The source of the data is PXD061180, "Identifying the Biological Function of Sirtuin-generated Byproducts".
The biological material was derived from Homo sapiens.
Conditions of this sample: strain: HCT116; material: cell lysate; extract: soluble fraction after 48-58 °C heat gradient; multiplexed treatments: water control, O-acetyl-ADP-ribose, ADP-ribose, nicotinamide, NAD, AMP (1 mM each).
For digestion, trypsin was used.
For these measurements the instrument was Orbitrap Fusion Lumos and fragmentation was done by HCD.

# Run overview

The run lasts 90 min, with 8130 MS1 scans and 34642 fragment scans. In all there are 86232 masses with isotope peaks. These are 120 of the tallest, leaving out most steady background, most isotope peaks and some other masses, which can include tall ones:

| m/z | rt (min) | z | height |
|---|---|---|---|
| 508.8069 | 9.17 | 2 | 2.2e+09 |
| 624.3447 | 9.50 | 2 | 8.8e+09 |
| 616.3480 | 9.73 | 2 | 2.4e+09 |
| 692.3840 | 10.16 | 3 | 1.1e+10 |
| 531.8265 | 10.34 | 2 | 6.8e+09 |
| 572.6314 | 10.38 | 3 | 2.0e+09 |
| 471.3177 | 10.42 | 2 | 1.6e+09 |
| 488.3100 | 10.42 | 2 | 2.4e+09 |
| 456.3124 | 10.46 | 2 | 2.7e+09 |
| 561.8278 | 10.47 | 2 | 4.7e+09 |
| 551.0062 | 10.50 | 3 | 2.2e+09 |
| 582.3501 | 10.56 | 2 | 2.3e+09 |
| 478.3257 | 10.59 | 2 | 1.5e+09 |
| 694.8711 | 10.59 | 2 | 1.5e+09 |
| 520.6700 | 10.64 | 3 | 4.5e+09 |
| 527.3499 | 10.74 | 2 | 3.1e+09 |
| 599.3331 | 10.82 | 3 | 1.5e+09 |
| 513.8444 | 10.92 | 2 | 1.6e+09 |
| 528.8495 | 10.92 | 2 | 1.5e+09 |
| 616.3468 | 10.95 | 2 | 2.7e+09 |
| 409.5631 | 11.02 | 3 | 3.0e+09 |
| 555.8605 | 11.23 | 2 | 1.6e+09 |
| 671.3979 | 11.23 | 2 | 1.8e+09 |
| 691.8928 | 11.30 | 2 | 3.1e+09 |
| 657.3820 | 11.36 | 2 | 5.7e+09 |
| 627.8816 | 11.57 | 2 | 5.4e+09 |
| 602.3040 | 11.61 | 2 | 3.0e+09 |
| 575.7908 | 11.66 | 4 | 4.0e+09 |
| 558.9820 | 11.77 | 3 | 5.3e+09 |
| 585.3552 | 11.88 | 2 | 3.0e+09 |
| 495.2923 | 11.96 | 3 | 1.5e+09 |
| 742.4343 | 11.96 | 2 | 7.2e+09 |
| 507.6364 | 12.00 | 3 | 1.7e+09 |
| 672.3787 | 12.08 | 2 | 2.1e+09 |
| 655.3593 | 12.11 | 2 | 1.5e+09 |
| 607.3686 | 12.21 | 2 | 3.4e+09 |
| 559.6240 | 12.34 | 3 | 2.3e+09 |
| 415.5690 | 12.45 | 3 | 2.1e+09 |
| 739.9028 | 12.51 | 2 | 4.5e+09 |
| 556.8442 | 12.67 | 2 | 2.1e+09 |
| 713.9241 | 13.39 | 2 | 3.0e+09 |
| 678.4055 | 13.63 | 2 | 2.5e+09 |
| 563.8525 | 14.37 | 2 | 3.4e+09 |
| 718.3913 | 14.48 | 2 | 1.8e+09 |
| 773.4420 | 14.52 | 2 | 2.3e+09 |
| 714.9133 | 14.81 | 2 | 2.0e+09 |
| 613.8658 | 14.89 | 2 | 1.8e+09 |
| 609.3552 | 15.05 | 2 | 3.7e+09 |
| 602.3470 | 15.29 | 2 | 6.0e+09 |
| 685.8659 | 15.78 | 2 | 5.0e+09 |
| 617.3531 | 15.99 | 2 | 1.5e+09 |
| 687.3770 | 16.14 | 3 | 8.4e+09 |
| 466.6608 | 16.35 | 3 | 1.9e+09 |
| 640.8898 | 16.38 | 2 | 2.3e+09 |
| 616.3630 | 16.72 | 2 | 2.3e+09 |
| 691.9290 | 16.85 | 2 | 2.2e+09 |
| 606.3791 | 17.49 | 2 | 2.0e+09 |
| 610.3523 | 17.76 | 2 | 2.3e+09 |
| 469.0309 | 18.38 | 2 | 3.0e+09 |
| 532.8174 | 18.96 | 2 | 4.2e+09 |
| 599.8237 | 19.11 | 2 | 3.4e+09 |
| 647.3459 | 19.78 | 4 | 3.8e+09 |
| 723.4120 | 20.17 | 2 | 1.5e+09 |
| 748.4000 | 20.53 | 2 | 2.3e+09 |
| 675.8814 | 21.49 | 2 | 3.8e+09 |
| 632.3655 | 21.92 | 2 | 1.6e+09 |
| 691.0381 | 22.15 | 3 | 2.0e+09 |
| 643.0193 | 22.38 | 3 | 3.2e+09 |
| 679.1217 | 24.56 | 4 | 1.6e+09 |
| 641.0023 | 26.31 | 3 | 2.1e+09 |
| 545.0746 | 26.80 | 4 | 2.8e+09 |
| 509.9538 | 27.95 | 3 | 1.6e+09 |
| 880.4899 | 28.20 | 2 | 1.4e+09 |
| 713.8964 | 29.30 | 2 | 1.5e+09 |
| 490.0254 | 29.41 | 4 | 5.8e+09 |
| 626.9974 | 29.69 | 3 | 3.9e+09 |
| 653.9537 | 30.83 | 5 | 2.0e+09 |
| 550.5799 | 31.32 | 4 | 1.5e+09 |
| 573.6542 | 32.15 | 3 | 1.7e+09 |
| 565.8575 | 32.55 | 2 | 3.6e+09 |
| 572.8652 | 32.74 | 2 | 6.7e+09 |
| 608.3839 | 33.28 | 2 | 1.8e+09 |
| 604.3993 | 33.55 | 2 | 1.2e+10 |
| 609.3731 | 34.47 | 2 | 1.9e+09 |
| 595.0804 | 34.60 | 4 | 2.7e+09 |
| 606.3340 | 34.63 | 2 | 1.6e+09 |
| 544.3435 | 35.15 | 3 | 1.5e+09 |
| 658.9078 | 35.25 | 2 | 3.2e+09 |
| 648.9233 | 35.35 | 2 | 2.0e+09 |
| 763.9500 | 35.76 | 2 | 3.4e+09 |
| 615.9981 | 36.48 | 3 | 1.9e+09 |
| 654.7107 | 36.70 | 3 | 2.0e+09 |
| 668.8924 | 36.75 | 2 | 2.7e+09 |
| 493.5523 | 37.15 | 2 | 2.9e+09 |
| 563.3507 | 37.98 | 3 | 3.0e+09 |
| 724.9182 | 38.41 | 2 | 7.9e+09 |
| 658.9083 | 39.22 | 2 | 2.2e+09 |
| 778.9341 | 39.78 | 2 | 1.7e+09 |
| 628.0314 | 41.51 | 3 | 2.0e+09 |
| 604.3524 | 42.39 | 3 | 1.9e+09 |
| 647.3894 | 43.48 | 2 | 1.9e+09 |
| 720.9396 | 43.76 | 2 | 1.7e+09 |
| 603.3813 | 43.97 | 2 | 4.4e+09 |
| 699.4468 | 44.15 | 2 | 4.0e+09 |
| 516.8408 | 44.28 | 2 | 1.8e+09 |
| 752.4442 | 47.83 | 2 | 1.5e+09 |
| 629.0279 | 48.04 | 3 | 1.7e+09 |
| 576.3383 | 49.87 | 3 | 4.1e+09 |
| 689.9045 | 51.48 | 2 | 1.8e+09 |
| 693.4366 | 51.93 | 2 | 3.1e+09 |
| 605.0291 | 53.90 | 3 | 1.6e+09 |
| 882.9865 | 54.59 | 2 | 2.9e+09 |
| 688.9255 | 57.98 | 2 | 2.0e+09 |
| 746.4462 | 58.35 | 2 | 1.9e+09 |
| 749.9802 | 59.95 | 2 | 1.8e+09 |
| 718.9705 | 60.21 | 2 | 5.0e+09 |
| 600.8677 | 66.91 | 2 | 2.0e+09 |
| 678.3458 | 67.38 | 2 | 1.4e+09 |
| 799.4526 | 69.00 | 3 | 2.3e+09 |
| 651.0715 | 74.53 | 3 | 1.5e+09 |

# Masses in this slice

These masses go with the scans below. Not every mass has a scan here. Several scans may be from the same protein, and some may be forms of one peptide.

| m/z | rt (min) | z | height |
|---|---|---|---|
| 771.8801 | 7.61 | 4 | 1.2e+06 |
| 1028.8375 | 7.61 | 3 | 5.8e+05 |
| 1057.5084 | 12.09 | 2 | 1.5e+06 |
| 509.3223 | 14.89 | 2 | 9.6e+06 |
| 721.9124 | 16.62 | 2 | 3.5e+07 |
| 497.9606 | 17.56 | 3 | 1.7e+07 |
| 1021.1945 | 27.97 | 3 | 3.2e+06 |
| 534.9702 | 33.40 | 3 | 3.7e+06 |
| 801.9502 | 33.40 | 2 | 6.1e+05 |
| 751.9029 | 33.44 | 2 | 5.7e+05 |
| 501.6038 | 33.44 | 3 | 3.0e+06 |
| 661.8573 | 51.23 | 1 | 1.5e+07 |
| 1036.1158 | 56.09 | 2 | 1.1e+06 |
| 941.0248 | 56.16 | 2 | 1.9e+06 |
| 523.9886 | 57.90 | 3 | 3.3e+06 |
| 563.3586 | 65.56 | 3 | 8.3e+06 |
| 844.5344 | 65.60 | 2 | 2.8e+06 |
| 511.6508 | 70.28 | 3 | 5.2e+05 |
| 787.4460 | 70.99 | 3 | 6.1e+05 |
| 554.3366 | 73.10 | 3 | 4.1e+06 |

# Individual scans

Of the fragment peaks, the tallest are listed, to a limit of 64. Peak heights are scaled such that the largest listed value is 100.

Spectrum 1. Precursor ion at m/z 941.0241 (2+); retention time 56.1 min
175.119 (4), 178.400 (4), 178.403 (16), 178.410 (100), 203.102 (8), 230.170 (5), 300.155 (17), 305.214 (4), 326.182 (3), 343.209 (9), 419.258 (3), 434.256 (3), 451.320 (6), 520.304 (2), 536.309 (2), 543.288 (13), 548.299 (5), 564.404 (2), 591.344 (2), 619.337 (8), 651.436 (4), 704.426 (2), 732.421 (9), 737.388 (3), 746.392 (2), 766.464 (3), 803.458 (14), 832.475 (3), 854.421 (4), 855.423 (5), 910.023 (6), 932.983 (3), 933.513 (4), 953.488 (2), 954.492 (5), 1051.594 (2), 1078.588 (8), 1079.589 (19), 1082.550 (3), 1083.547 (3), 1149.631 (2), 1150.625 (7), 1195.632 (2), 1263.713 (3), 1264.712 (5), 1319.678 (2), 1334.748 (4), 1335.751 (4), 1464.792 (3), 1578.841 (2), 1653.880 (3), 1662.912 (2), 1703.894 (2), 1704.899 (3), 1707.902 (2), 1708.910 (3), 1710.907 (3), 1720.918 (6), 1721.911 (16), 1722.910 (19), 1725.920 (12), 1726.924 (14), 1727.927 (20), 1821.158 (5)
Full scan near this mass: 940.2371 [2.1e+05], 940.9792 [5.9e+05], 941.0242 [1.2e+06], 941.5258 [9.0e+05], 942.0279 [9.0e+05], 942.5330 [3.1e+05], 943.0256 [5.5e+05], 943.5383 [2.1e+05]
Proposed peptides:
1. [+304.2071]-NEALAPPLLDAEPAR 99%
From: Alpha-1,6-mannosyl-glycoprotein 2-beta-N-acetylglucosaminyltransferase (MGAT2, Q10469)
Marked peaks: 175.119 (y(1)), 305.214 (intact tag), 326.182 (y(3)-NH3), 343.209 (y(3)), 419.258 (b(1)), 520.304 (a(2)), 543.288 (y(5)), 548.299 (b(2)), 591.344 (a(3)), 619.337 (b(3)), 704.426 (a(4)), 732.421 (b(4)), 803.458 (b(5)), 1078.588 (y(10)), 1149.631 (y(11))

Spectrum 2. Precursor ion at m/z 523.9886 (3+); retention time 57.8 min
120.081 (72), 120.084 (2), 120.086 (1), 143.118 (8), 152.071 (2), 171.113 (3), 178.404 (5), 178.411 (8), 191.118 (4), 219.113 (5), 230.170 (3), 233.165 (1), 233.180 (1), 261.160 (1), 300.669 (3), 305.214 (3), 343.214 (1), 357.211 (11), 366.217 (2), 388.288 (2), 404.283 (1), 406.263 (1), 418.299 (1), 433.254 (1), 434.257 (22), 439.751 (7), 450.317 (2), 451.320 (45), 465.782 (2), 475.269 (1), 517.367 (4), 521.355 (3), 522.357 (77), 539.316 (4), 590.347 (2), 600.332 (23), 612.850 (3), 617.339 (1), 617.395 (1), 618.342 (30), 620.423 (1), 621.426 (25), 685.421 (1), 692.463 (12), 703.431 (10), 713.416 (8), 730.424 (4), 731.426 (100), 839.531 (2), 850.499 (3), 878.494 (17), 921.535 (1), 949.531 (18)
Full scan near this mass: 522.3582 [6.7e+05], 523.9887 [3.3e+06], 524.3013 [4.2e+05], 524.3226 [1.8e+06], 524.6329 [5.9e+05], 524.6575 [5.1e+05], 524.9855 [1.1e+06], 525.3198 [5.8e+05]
Proposed peptides:
1. [+304.2071]-EPSLFAVAK[+304.2071] 99%
From: Protein MON2 homolog (MON2, Q7Z3U7)
Marked peaks: 120.081 (Imm-F), 143.118 (internal-AV-CO), 171.113 (internal-AV), 191.118 (internal-FA-CO), 219.113 (internal-FA), 233.165 (internal-LF-CO), 261.160 (internal-LF), 305.214 (intact tag), 406.263 (a(1)), 434.257 (b(1)), 451.320 (y(1)), 522.357 (y(2)), 590.347 (a(3)), 600.332 (b(3)-H2O), 618.342 (b(3)), 621.426 (y(3)), 692.463 (y(4)), 703.431 (a(4)), 713.416 (b(4)-H2O), 731.426 (b(4)), 839.531 (y(5)), 850.499 (a(5)), 878.494 (b(5)), 921.535 (a(6)), 949.531 (b(6))

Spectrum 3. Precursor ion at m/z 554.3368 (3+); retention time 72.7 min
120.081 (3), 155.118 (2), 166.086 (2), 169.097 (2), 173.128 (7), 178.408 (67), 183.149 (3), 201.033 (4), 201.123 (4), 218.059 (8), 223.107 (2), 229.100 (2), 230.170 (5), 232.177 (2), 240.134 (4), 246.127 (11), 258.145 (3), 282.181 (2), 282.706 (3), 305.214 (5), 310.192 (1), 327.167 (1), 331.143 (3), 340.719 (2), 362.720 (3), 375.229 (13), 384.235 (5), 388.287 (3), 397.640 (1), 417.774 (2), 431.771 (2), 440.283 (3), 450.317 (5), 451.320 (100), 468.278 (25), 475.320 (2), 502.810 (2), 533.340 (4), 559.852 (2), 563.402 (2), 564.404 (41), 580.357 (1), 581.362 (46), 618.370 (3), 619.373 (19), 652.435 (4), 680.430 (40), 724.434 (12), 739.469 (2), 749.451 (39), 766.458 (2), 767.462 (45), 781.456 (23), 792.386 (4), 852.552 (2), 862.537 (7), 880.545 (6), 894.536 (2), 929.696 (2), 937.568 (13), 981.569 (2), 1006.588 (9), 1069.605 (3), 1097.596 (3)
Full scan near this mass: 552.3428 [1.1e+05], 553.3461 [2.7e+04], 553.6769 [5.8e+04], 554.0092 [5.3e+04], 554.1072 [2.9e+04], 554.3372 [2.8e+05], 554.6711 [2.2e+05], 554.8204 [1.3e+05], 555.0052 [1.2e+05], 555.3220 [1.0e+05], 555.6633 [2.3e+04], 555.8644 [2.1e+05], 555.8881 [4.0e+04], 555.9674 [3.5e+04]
Proposed peptides:
1. [+304.2071]-YLVSLGC[+57.0215]IK[+304.2071] 99%
From: Importin subunit alpha-7 (KPNA6, O60684)
Marked peaks: 173.128 (internal-SL-CO), 201.123 (internal-SL), 218.059 (internal-GC[+57.0215]), 240.134 (internal-SLG-H2O), 258.145 (internal-SLG), 282.706 (y(2)(2+)), 305.214 (intact tag), 331.143 (internal-LGC[+57.0215]), 362.720 (y(3)(2+)), 440.283 (a(1)), 451.320 (y(1)), 468.278 (b(1)), 564.404 (y(2)), 581.362 (b(2)), 652.435 (a(3)), 680.430 (b(3)), 724.434 (y(3)), 739.469 (a(4)), 749.451 (b(4)-H2O), 767.462 (b(4)), 781.456 (y(4)), 852.552 (a(5)), 862.537 (b(5)-H2O), 880.545 (b(5)), 894.536 (y(5)), 937.568 (b(6)), 981.569 (y(6)), 1069.605 (a(7)), 1097.596 (b(7))

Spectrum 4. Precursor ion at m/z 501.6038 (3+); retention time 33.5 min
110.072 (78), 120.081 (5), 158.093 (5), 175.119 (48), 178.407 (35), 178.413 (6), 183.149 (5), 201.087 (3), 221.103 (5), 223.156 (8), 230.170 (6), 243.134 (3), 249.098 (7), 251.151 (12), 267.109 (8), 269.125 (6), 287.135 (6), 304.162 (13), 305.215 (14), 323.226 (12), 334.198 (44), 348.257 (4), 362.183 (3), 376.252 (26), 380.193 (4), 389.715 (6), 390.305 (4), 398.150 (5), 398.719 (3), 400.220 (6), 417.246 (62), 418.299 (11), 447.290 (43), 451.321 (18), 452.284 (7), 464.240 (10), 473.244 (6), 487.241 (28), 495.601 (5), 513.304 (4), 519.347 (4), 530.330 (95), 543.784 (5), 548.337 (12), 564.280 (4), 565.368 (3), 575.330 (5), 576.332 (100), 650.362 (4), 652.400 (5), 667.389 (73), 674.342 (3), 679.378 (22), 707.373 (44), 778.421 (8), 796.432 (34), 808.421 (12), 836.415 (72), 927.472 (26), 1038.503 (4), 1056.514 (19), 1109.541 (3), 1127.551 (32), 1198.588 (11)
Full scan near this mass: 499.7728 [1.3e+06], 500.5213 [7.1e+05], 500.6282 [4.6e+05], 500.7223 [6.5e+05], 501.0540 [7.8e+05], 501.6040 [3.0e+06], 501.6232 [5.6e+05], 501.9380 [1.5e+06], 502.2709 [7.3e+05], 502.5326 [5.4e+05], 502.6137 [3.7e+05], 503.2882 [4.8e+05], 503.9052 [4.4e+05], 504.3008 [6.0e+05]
Proposed peptides:
1. [+304.2071]-AAEMEHLLER 99%
From: E3 ubiquitin-protein ligase synoviolin (SYVN1, Q86TM6)
Marked peaks: 110.072 (Imm-H), 158.093 (y(1)-NH3), 175.119 (y(1)), 201.087 (internal-AE), 223.156 (internal-HL-CO), 243.134 (internal-LE), 249.098 (internal-EH-H2O), 251.151 (internal-HL), 267.109 (internal-EH), 287.135 (y(2)-NH3), 304.162 (y(2)), 305.215 (intact tag), 334.198 (y(5)(2+)), 348.257 (a(1)), 362.183 (internal-EHL-H2O), 376.252 (b(1)), 380.193 (internal-EHL), 389.715 (y(6)-H2O(2+)), 398.150 (internal-MEH), 398.719 (y(6)(2+)), 400.220 (y(3)-NH3), 417.246 (y(3)), 447.290 (b(2)), 464.240 (y(7)(2+)), 487.241 (b(6)(2+)), 495.601 (parent-H2O(3+)), 513.304 (y(4)-NH3), 530.330 (y(4)), 543.784 (b(7)(2+)), 548.337 (a(3)), 564.280 (y(9)(2+)), 576.332 (b(3)), 650.362 (y(5)-NH3), 667.389 (y(5)), 679.378 (a(4)), 707.373 (b(4)), 778.421 (y(6)-H2O), 796.432 (y(6)), 808.421 (a(5)), 836.415 (b(5)), 927.472 (y(7)), 1038.503 (y(8)-H2O), 1056.514 (y(8)), 1109.541 (y(9)-H2O), 1127.551 (y(9))

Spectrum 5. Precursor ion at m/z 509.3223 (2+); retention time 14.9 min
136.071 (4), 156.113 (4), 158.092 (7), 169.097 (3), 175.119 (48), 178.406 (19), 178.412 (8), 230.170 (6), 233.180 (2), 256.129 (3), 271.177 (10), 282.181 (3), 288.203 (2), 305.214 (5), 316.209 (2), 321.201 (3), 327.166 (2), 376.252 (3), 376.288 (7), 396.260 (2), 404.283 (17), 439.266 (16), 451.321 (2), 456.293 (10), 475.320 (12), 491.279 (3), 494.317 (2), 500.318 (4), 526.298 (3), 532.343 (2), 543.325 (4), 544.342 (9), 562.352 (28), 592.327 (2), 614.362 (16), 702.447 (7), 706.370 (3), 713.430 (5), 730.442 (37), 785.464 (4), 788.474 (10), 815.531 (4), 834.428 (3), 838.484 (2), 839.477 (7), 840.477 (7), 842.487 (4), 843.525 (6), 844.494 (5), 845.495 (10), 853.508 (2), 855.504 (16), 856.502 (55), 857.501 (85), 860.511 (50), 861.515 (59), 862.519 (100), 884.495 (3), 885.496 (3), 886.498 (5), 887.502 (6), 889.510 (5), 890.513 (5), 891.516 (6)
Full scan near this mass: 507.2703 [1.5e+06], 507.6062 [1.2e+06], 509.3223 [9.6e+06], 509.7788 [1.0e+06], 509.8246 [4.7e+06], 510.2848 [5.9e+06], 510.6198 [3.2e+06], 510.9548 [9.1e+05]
Proposed peptides:
1. [+304.2071]-VASPALR 98%
From: Importin subunit alpha-7 (KPNA6, O60684)
Marked peaks: 158.092 (y(1)-NH3), 175.119 (y(1)), 256.129 (internal-ASP), 271.177 (y(2)-NH3), 282.181 (internal-PAL), 288.203 (y(2)), 305.214 (intact tag), 327.166 (internal-ASPA), 376.288 (a(1)), 404.283 (b(1)), 439.266 (y(4)-NH3), 456.293 (y(4)), 475.320 (b(2)), 500.318 (parent-H2O(2+)), 526.298 (y(5)-NH3), 543.325 (y(5)), 544.342 (b(3)-H2O), 562.352 (b(3)), 614.362 (y(6)), 702.447 (a(5)), 730.442 (b(5)), 815.531 (a(6)), 843.525 (b(6))

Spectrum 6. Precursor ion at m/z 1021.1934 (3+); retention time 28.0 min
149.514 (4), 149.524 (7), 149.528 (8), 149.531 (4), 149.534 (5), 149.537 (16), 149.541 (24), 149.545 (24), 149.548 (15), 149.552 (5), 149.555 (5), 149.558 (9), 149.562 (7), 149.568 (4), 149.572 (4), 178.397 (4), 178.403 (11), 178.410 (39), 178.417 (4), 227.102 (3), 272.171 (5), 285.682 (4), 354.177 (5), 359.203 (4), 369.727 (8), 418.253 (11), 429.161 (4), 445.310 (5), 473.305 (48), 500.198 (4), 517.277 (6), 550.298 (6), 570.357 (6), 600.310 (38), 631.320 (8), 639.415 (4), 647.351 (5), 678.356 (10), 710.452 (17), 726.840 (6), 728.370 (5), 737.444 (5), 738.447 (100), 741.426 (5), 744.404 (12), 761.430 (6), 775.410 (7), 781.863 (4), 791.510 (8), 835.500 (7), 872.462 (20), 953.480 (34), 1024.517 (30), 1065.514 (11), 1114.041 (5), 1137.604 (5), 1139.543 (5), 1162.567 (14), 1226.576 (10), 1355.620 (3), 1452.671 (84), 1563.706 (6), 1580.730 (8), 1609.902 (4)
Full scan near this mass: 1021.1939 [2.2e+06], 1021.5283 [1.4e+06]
Proposed peptides:
1. [+304.2071]-PAPPAPPPPQNLQPESDAPQQPGSSPR 99%
From: Nuclear receptor corepressor 2 (NCOR2, Q9Y618)
Marked peaks: 227.102 (internal-PE), 272.171 (y(2)), 354.177 (internal-PQQ), 359.203 (y(3)), 429.161 (internal-PESD), 445.310 (a(2)), 473.305 (b(2)), 500.198 (internal-PESDA), 517.277 (internal-PPPPQ), 550.298 (internal-PPQNL), 570.357 (b(3)), 600.310 (y(6)), 631.320 (internal-PPPPQN), 647.351 (internal-PPPQNL), 678.356 (internal-PPQNLQ), 710.452 (a(5)), 726.840 (y(14)(2+)), 728.370 (y(7)), 738.447 (b(5)), 781.863 (y(15)-H2O(2+)), 835.500 (b(6)), 953.480 (y(9)), 1024.517 (y(10)), 1065.514 (y(20)(2+)), 1114.041 (y(21)(2+)), 1139.543 (y(11)), 1162.567 (y(22)(2+)), 1226.576 (y(12)), 1355.620 (y(13)), 1452.671 (y(14)), 1563.706 (y(15)-NH3), 1580.730 (y(15)), 1609.902 (b(13))

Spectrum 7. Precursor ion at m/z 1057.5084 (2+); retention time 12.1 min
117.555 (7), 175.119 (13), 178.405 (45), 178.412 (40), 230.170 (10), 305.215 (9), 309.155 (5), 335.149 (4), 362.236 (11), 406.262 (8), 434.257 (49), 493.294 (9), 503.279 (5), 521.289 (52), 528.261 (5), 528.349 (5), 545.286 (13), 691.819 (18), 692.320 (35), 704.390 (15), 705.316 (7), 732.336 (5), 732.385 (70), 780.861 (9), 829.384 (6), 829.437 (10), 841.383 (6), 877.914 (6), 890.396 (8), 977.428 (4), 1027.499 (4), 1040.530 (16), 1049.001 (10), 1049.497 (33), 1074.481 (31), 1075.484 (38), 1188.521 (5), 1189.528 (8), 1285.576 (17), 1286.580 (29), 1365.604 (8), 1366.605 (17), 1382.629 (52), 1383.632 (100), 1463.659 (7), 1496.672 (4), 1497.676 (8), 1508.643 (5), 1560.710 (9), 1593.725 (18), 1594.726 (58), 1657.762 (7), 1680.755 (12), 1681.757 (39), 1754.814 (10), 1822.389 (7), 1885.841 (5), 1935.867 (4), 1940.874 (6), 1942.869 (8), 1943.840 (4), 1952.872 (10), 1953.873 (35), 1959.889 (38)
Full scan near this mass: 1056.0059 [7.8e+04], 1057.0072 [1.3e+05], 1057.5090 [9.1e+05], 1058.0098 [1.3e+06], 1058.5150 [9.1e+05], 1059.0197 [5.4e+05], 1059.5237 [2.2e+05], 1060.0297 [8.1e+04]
Proposed peptides:
1. [+304.2071]-ESPNPPNPSGQC[+57.0215]PIC[+57.0215]R 99%
From: Large ribosomal subunit protein mL66 (MRPS18A, Q9NVS2)
Marked peaks: 175.119 (y(1)), 305.215 (intact tag), 309.155 (internal-PNP), 335.149 (y(2)), 406.262 (a(1)), 434.257 (b(1)), 493.294 (a(2)), 503.279 (b(2)-H2O), 521.289 (b(2)), 528.261 (y(4)-NH3), 545.286 (y(4)), 691.819 (y(12)(2+)), 704.390 (a(4)), 705.316 (y(5)), 732.385 (b(4)), 829.437 (b(5)), 890.396 (y(7)), 977.428 (y(8)), 1040.530 (b(7)), 1049.001 (parent-NH3(2+)), 1074.481 (y(9)), 1075.484 (y(9) iso1), 1188.521 (y(10)), 1189.528 (y(10) iso1), 1285.576 (y(11)), 1365.604 (y(12)-NH3), 1382.629 (y(12)), 1496.672 (y(13)), 1593.725 (y(14)), 1680.755 (y(15))

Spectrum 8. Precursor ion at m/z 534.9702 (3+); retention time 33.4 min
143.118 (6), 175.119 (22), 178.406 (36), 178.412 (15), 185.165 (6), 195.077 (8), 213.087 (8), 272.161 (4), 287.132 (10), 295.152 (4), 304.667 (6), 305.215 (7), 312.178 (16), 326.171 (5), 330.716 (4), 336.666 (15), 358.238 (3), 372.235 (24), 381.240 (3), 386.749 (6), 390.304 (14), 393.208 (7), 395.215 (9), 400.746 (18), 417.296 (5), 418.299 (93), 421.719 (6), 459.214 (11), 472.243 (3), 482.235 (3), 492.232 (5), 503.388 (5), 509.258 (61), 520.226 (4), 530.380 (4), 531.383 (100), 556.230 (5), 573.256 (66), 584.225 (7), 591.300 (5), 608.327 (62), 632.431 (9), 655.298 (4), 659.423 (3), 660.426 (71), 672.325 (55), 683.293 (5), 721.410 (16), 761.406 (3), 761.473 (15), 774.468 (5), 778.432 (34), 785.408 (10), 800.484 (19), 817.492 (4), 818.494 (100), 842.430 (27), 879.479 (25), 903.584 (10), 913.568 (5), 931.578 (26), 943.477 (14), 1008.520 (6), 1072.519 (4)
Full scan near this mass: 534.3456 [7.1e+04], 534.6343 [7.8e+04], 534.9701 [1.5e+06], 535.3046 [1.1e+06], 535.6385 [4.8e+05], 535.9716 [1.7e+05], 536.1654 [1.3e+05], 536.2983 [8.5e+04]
Proposed peptides:
1. [+304.2071]-LLETGLVNM[+15.9949]HR 99%
From: Protein MON2 homolog (MON2, Q7Z3U7)
Marked peaks: 175.119 (y(1)), 272.161 (internal-TGL), 287.132 (y(4)(2+)), 295.152 (y(2)-NH3), 304.667 (y(5)-CH4SO(2+)), 305.215 (intact tag), 312.178 (y(2)), 336.666 (y(5)(2+)), 390.304 (a(1)), 393.208 (y(6)(2+)), 395.215 (y(3)-CH4SO), 418.299 (b(1)), 421.719 (y(7)(2+)), 459.214 (y(3)), 472.243 (y(8)(2+)), 503.388 (a(2)), 509.258 (y(4)-CH4SO), 531.383 (b(2)), 556.230 (y(4)-NH3), 573.256 (y(4)), 608.327 (y(5)-CH4SO), 632.431 (a(3)), 655.298 (y(5)-NH3), 660.426 (b(3)), 672.325 (y(5)), 721.410 (y(6)-CH4SO), 761.473 (b(4)), 778.432 (y(7)-CH4SO), 785.408 (y(6)), 800.484 (b(5)-H2O), 818.494 (b(5)), 842.430 (y(7)), 879.479 (y(8)-CH4SO), 903.584 (a(6)), 913.568 (b(6)-H2O), 931.578 (b(6)), 943.477 (y(8)), 1008.520 (y(9)-CH4SO), 1072.519 (y(9))

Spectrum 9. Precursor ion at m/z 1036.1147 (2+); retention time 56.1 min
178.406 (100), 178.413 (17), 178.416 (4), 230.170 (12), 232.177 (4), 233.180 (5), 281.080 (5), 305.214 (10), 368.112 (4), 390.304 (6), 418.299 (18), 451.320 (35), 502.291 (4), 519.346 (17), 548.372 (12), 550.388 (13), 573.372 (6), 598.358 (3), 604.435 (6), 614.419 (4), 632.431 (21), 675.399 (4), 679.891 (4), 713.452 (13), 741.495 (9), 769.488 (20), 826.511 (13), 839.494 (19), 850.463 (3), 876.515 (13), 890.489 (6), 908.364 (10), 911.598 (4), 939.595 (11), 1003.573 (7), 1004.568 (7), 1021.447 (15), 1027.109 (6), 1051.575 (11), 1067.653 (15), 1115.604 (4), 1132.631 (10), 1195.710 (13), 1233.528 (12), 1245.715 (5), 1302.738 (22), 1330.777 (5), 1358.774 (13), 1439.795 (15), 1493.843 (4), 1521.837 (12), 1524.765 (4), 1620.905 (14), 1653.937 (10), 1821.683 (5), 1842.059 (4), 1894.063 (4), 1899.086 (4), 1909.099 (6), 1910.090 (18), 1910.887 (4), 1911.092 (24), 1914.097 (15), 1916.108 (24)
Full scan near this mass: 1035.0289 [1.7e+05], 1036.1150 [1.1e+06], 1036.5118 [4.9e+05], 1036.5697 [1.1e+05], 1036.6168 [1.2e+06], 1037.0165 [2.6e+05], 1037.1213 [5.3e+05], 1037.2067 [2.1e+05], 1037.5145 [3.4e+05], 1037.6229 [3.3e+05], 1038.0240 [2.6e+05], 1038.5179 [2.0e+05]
Proposed peptides:
1. [+304.2071]-LTLHGLQQYYVK[+304.2071] 99%
From: ATP-dependent RNA helicase DDX39A (DDX39A, O00148) (or a close relative)
Marked peaks: 305.214 (intact tag), 390.304 (a(1)), 418.299 (b(1)), 451.320 (y(1)), 519.346 (b(2)), 550.388 (y(2)), 598.358 (b(8)(2+)), 604.435 (a(3)), 614.419 (b(3)-H2O), 632.431 (b(3)), 679.891 (b(9)(2+)), 713.452 (y(3)), 741.495 (a(4)), 769.488 (b(4)), 826.511 (b(5)), 876.515 (y(4)), 911.598 (a(6)), 939.595 (b(6)), 1004.568 (y(5)), 1027.109 (parent-H2O(2+)), 1067.653 (b(7)), 1115.604 (y(6)-NH3), 1132.631 (y(6)), 1195.710 (b(8)), 1245.715 (y(7)), 1302.738 (y(8)), 1330.777 (a(9)), 1358.774 (b(9)), 1439.795 (y(9)), 1493.843 (a(10)), 1521.837 (b(10)), 1620.905 (b(11)), 1653.937 (y(11))

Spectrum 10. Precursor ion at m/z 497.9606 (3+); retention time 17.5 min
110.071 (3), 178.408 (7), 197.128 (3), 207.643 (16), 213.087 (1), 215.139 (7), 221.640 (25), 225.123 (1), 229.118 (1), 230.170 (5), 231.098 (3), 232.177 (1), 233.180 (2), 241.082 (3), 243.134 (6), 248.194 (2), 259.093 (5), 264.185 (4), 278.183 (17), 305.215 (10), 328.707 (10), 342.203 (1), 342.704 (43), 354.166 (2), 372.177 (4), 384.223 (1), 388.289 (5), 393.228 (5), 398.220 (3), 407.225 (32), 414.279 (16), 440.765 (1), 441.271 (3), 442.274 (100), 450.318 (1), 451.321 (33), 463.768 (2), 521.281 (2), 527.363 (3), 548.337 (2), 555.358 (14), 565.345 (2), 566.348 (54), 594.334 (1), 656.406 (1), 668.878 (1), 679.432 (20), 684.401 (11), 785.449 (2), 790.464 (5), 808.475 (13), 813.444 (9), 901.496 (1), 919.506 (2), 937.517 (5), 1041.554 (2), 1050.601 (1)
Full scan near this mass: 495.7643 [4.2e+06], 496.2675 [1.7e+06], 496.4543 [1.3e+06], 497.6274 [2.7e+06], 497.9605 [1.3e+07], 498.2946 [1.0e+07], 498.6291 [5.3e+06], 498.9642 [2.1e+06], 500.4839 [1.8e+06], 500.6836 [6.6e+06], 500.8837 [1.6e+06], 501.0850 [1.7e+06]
Proposed peptides:
1. [+304.2071]-HLEELDK[+304.2071] 99%
From: Nuclear receptor corepressor 2 (NCOR2, Q9Y618)
Marked peaks: 110.071 (Imm-H), 215.139 (internal-LE-CO), 221.640 (b(1)(2+)), 225.123 (internal-LE-H2O), 229.118 (internal-LD), 231.098 (internal-EE-CO), 241.082 (internal-EE-H2O), 243.134 (internal-LE), 259.093 (internal-EE), 278.183 (b(2)(2+)), 305.215 (intact tag), 342.704 (b(3)(2+)), 354.166 (internal-LEE-H2O), 372.177 (internal-LEE), 398.220 (b(4)-H2O(2+)), 407.225 (b(4)(2+)), 414.279 (a(1)), 442.274 (b(1)), 451.321 (y(1)), 463.768 (b(5)(2+)), 521.281 (b(6)(2+)), 527.363 (a(2)), 548.337 (y(2)-H2O), 555.358 (b(2)), 566.348 (y(2)), 656.406 (a(3)), 679.432 (y(3)), 684.401 (b(3)), 785.449 (a(4)), 790.464 (y(4)-H2O), 808.475 (y(4)), 813.444 (b(4)), 919.506 (y(5)-H2O), 937.517 (y(5)), 1041.554 (b(6)), 1050.601 (y(6))

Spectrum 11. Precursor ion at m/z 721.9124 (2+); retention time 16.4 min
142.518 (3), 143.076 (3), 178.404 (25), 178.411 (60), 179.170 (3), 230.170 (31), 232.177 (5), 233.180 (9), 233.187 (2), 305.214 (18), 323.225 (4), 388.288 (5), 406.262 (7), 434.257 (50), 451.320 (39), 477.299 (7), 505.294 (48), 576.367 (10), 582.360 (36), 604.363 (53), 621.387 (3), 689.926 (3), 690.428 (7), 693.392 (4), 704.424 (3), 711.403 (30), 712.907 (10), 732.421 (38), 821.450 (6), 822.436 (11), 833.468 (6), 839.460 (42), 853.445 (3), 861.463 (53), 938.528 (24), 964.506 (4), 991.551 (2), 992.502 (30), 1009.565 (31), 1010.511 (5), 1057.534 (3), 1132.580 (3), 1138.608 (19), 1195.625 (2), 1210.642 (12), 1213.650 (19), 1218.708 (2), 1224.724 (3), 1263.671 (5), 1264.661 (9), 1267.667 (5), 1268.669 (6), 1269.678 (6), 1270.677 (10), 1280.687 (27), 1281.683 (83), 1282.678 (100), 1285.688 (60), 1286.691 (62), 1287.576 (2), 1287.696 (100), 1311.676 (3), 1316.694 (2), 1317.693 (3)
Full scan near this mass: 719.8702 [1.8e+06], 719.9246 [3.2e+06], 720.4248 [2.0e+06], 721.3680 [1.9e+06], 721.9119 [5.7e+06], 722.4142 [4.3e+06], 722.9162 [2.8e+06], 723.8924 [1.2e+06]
Proposed peptides:
1. [+304.2071]-EAVQEMK[+304.2071] 99%
From: Syntaxin-10 (STX10, O60499)
Marked peaks: 305.214 (intact tag), 406.262 (a(1)), 434.257 (b(1)), 451.320 (y(1)), 477.299 (a(2)), 505.294 (b(2)), 576.367 (a(3)), 582.360 (y(2)), 604.363 (b(3)), 693.392 (y(3)-H2O), 704.424 (a(4)), 711.403 (y(3)), 712.907 (parent-H2O(2+)), 732.421 (b(4)), 821.450 (y(4)-H2O), 822.436 (y(4)-NH3), 833.468 (a(5)), 839.460 (y(4)), 861.463 (b(5)), 938.528 (y(5)), 964.506 (a(6)), 991.551 (y(6)-H2O), 992.502 (b(6)), 1009.565 (y(6))

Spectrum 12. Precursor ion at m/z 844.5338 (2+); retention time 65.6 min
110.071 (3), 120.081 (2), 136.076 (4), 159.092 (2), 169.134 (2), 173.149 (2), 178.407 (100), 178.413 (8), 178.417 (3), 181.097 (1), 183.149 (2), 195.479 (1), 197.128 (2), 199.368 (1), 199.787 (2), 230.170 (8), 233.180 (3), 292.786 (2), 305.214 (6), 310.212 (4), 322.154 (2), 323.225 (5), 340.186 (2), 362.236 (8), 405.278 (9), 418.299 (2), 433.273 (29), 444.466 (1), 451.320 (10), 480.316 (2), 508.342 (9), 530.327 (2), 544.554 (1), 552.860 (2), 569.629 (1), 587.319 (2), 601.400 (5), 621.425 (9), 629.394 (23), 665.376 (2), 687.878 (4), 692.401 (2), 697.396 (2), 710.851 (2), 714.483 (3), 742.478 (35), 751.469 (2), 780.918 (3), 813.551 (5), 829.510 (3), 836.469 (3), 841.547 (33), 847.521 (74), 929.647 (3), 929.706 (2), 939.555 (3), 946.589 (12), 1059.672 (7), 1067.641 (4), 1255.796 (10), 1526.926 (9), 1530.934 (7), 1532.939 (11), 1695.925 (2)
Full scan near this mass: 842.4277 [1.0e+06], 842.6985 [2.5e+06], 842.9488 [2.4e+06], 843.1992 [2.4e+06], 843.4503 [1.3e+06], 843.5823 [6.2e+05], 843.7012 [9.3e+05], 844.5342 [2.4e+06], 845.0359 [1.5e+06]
Proposed peptides:
1. [+304.2071]-GAPVIVPELGK[+304.2071] 99%
From: Nuclear receptor corepressor 2 (NCOR2, Q9Y618)
Marked peaks: 169.134 (internal-PV-CO), 197.128 (internal-PV), 305.214 (intact tag), 310.212 (internal-PVI), 340.186 (internal-PEL), 362.236 (b(1)), 405.278 (a(2)), 433.273 (b(2)), 451.320 (y(1)), 508.342 (y(2)), 530.327 (b(3)), 601.400 (a(4)), 621.425 (y(3)), 629.394 (b(4)), 714.483 (a(5)), 742.478 (b(5)), 813.551 (a(6)), 829.510 (y(5)-H2O), 841.547 (b(6)), 847.521 (y(5)), 946.589 (y(6)), 1059.672 (y(7)), 1067.641 (b(8)), 1255.796 (y(9))

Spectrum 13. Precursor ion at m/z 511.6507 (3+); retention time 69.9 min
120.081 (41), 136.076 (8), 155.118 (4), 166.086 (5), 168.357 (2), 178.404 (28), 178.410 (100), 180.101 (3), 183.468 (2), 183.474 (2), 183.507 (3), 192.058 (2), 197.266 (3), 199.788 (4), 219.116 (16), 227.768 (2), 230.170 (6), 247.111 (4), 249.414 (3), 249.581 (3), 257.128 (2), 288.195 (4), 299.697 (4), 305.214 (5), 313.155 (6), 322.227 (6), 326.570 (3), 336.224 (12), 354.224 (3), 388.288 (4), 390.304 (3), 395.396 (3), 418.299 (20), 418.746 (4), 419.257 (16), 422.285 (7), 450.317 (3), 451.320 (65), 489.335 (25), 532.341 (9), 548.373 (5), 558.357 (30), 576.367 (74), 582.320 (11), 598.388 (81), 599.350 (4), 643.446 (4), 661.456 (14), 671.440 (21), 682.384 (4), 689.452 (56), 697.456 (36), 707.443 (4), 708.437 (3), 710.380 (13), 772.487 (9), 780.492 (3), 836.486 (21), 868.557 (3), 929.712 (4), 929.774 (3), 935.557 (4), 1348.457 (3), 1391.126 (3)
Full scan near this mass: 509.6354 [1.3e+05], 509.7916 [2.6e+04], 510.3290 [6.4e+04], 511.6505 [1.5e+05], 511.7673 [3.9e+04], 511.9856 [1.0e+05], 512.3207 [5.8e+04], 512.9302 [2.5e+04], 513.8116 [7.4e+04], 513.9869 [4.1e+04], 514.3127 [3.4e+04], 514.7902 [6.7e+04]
Proposed peptides:
1. [+304.2071]-IASIM[+15.9949]VFK[+304.2071] 99%
From: Serine/threonine-protein phosphatase 6 catalytic subunit (PPP6C, O00743)
Marked peaks: 120.081 (Imm-F), 219.116 (internal-M[+15.9949]V-CO), 247.111 (internal-M[+15.9949]V), 299.697 (y(2)(2+)), 305.214 (intact tag), 390.304 (a(1)), 418.299 (b(1)), 451.320 (y(1)), 489.335 (b(2)), 548.373 (a(3)), 558.357 (b(3)-H2O), 576.367 (b(3)), 598.388 (y(2)), 661.456 (a(4)), 671.440 (b(4)-H2O), 689.452 (b(4)), 697.456 (y(3)), 772.487 (b(5)-CH4SO), 780.492 (y(4)-CH4SO), 836.486 (b(5)), 935.557 (b(6))

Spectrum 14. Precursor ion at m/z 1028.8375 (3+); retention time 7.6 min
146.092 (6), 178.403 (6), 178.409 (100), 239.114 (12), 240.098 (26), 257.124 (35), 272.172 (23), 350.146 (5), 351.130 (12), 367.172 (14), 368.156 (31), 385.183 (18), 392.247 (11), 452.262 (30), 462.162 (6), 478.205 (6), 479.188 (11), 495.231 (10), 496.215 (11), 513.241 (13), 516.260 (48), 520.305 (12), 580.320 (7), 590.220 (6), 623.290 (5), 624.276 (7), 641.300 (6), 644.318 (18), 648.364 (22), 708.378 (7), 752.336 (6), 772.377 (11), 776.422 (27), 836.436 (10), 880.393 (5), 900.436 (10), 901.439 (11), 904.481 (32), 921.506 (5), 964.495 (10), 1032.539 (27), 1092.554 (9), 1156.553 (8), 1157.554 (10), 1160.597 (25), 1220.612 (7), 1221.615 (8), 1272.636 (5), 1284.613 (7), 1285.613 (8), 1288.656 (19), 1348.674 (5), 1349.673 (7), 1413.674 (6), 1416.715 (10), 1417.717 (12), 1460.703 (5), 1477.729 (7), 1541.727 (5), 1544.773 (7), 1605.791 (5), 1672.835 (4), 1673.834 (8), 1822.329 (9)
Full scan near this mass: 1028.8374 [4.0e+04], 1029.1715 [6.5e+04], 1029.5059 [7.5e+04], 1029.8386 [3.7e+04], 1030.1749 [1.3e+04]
Proposed peptides:
1. [+304.2071]-SQQQQQQQQQQQQQQQQQPM[+15.9949]PR 99%
From: Nuclear receptor corepressor 2 (NCOR2, Q9Y618)
Marked peaks: 272.172 (y(2)), 385.183 (internal-QQQ), 392.247 (b(1)), 452.262 (y(4)-CH4SO), 513.241 (internal-QQQQ), 516.260 (y(4)), 520.305 (b(2)), 580.320 (y(5)-CH4SO), 644.318 (y(5)), 648.364 (b(3)), 708.378 (y(6)-CH4SO), 772.377 (y(6)), 776.422 (b(4)), 836.436 (y(7)-CH4SO), 900.436 (y(7)), 901.439 (y(7) iso1), 904.481 (b(5)), 964.495 (y(8)-CH4SO), 1032.539 (b(6)), 1092.554 (y(9)-CH4SO), 1156.553 (y(9)), 1157.554 (y(9) iso1), 1160.597 (b(7)), 1220.612 (y(10)-CH4SO), 1221.615 (y(10)-CH4SO iso1), 1284.613 (y(10)), 1285.613 (y(10) iso1), 1288.656 (b(8)), 1348.674 (y(11)-CH4SO), 1349.673 (y(11)-CH4SO iso1), 1416.715 (b(9)), 1417.717 (b(9) iso1), 1544.773 (b(10)), 1672.835 (b(11)), 1673.834 (b(11) iso1)

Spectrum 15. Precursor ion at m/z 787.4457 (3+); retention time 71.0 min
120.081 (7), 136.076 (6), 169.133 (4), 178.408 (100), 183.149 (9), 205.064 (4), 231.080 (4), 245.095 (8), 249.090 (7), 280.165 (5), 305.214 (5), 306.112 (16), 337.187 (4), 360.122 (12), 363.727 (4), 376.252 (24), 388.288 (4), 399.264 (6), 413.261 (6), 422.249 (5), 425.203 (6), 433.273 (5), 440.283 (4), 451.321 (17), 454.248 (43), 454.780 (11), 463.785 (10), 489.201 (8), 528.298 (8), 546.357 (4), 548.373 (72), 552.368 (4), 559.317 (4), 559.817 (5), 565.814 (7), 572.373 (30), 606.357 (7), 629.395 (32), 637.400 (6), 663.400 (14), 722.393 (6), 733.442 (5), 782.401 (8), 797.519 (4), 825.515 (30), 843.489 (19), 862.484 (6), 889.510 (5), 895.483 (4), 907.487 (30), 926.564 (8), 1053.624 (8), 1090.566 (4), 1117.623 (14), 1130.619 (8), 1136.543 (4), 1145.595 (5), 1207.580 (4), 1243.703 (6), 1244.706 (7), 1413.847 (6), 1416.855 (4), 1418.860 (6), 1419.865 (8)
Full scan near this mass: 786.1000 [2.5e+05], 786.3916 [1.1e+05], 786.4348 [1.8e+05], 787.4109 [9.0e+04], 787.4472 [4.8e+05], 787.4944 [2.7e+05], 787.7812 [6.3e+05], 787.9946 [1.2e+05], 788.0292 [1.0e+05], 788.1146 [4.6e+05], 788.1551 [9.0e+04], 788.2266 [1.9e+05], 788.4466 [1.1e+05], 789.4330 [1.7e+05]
Proposed peptides:
1. [+304.2071]-APVGPVTM[+15.9949]GLPLPM[+15.9949]DPK[+304.2071] 99%
From: Nuclear receptor corepressor 2 (NCOR2, Q9Y618)
Marked peaks: 205.064 (internal-M[+15.9949]G), 231.080 (internal-TM[+15.9949]-H2O), 245.095 (internal-PM[+15.9949]), 249.090 (internal-TM[+15.9949]), 305.214 (intact tag), 306.112 (internal-TM[+15.9949]G), 360.122 (internal-PM[+15.9949]D), 376.252 (b(1)), 422.249 (y(5)-CH4SO(2+)), 451.321 (y(1)), 454.248 (y(5)(2+)), 548.373 (y(2)), 559.317 (y(7)(2+)), 559.817 (y(7)(2+) iso1), 572.373 (b(3)), 629.395 (b(4)), 663.400 (y(3)), 797.519 (a(6)), 825.515 (b(6)), 843.489 (y(5)-CH4SO), 907.487 (y(5)), 926.564 (b(7)), 1053.624 (y(7)-CH4SO), 1117.623 (y(7)), 1130.619 (b(9)), 1243.703 (b(10)), 1244.706 (b(10) iso1)

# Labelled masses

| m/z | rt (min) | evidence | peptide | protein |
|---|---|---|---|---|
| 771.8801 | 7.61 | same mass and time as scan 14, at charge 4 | [+304.2071]-SQQQQQQQQQQQQQQQQQPM[+15.9949]PR | NCOR2 |
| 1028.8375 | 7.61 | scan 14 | [+304.2071]-SQQQQQQQQQQQQQQQQQPM[+15.9949]PR | NCOR2 |
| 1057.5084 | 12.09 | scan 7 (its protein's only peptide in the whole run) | [+304.2071]-ESPNPPNPSGQC[+57.0215]PIC[+57.0215]R | MRPS18A (rests on one peptide) |
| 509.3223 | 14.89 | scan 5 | [+304.2071]-VASPALR | KPNA6 |
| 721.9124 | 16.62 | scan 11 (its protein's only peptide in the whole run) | [+304.2071]-EAVQEMK[+304.2071] | STX10 (rests on one peptide) |
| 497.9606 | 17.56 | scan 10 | [+304.2071]-HLEELDK[+304.2071] | NCOR2 |
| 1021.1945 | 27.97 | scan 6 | [+304.2071]-PAPPAPPPPQNLQPESDAPQQPGSSPR | NCOR2 |
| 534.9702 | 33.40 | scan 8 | [+304.2071]-LLETGLVNM[+15.9949]HR | MON2 |
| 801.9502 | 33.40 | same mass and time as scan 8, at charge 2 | [+304.2071]-LLETGLVNM[+15.9949]HR | MON2 |
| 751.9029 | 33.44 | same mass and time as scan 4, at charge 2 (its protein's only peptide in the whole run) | [+304.2071]-AAEMEHLLER | SYVN1 (rests on one peptide) |
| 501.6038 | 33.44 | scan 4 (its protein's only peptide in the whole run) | [+304.2071]-AAEMEHLLER | SYVN1 (rests on one peptide) |
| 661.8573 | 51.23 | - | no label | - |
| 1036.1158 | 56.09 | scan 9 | [+304.2071]-LTLHGLQQYYVK[+304.2071] | DDX39A (or a close relative) |
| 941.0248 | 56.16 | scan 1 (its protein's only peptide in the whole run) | [+304.2071]-NEALAPPLLDAEPAR | MGAT2 (rests on one peptide) |
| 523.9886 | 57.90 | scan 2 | [+304.2071]-EPSLFAVAK[+304.2071] | MON2 |
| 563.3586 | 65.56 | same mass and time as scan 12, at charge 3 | [+304.2071]-GAPVIVPELGK[+304.2071] | NCOR2 |
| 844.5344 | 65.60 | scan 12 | [+304.2071]-GAPVIVPELGK[+304.2071] | NCOR2 |
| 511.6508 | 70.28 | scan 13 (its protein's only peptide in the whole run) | [+304.2071]-IASIM[+15.9949]VFK[+304.2071] | PPP6C (rests on one peptide) |
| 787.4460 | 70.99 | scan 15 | [+304.2071]-APVGPVTM[+15.9949]GLPLPM[+15.9949]DPK[+304.2071] | NCOR2 |
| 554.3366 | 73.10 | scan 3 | [+304.2071]-YLVSLGC[+57.0215]IK[+304.2071] | KPNA6 |

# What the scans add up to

- Scans 2 and 8: 2 peptides of Protein MON2 homolog (MON2, Q7Z3U7). These scans cover residues 789-808 of its 1717 residues.
- Scans 3 and 5: 2 peptides of Importin subunit alpha-7 (KPNA6, O60684). These scans cover residues 310-316 and 416-424 of its 536 residues.
- Scans 6, 10, 12, 14 and 15: 5 peptides of Nuclear receptor corepressor 2 (NCOR2, Q9Y618). These scans cover residues 493-514, 994-1020, 1143-1159, 1525-1535 and 2070-2076 of its 2514 residues.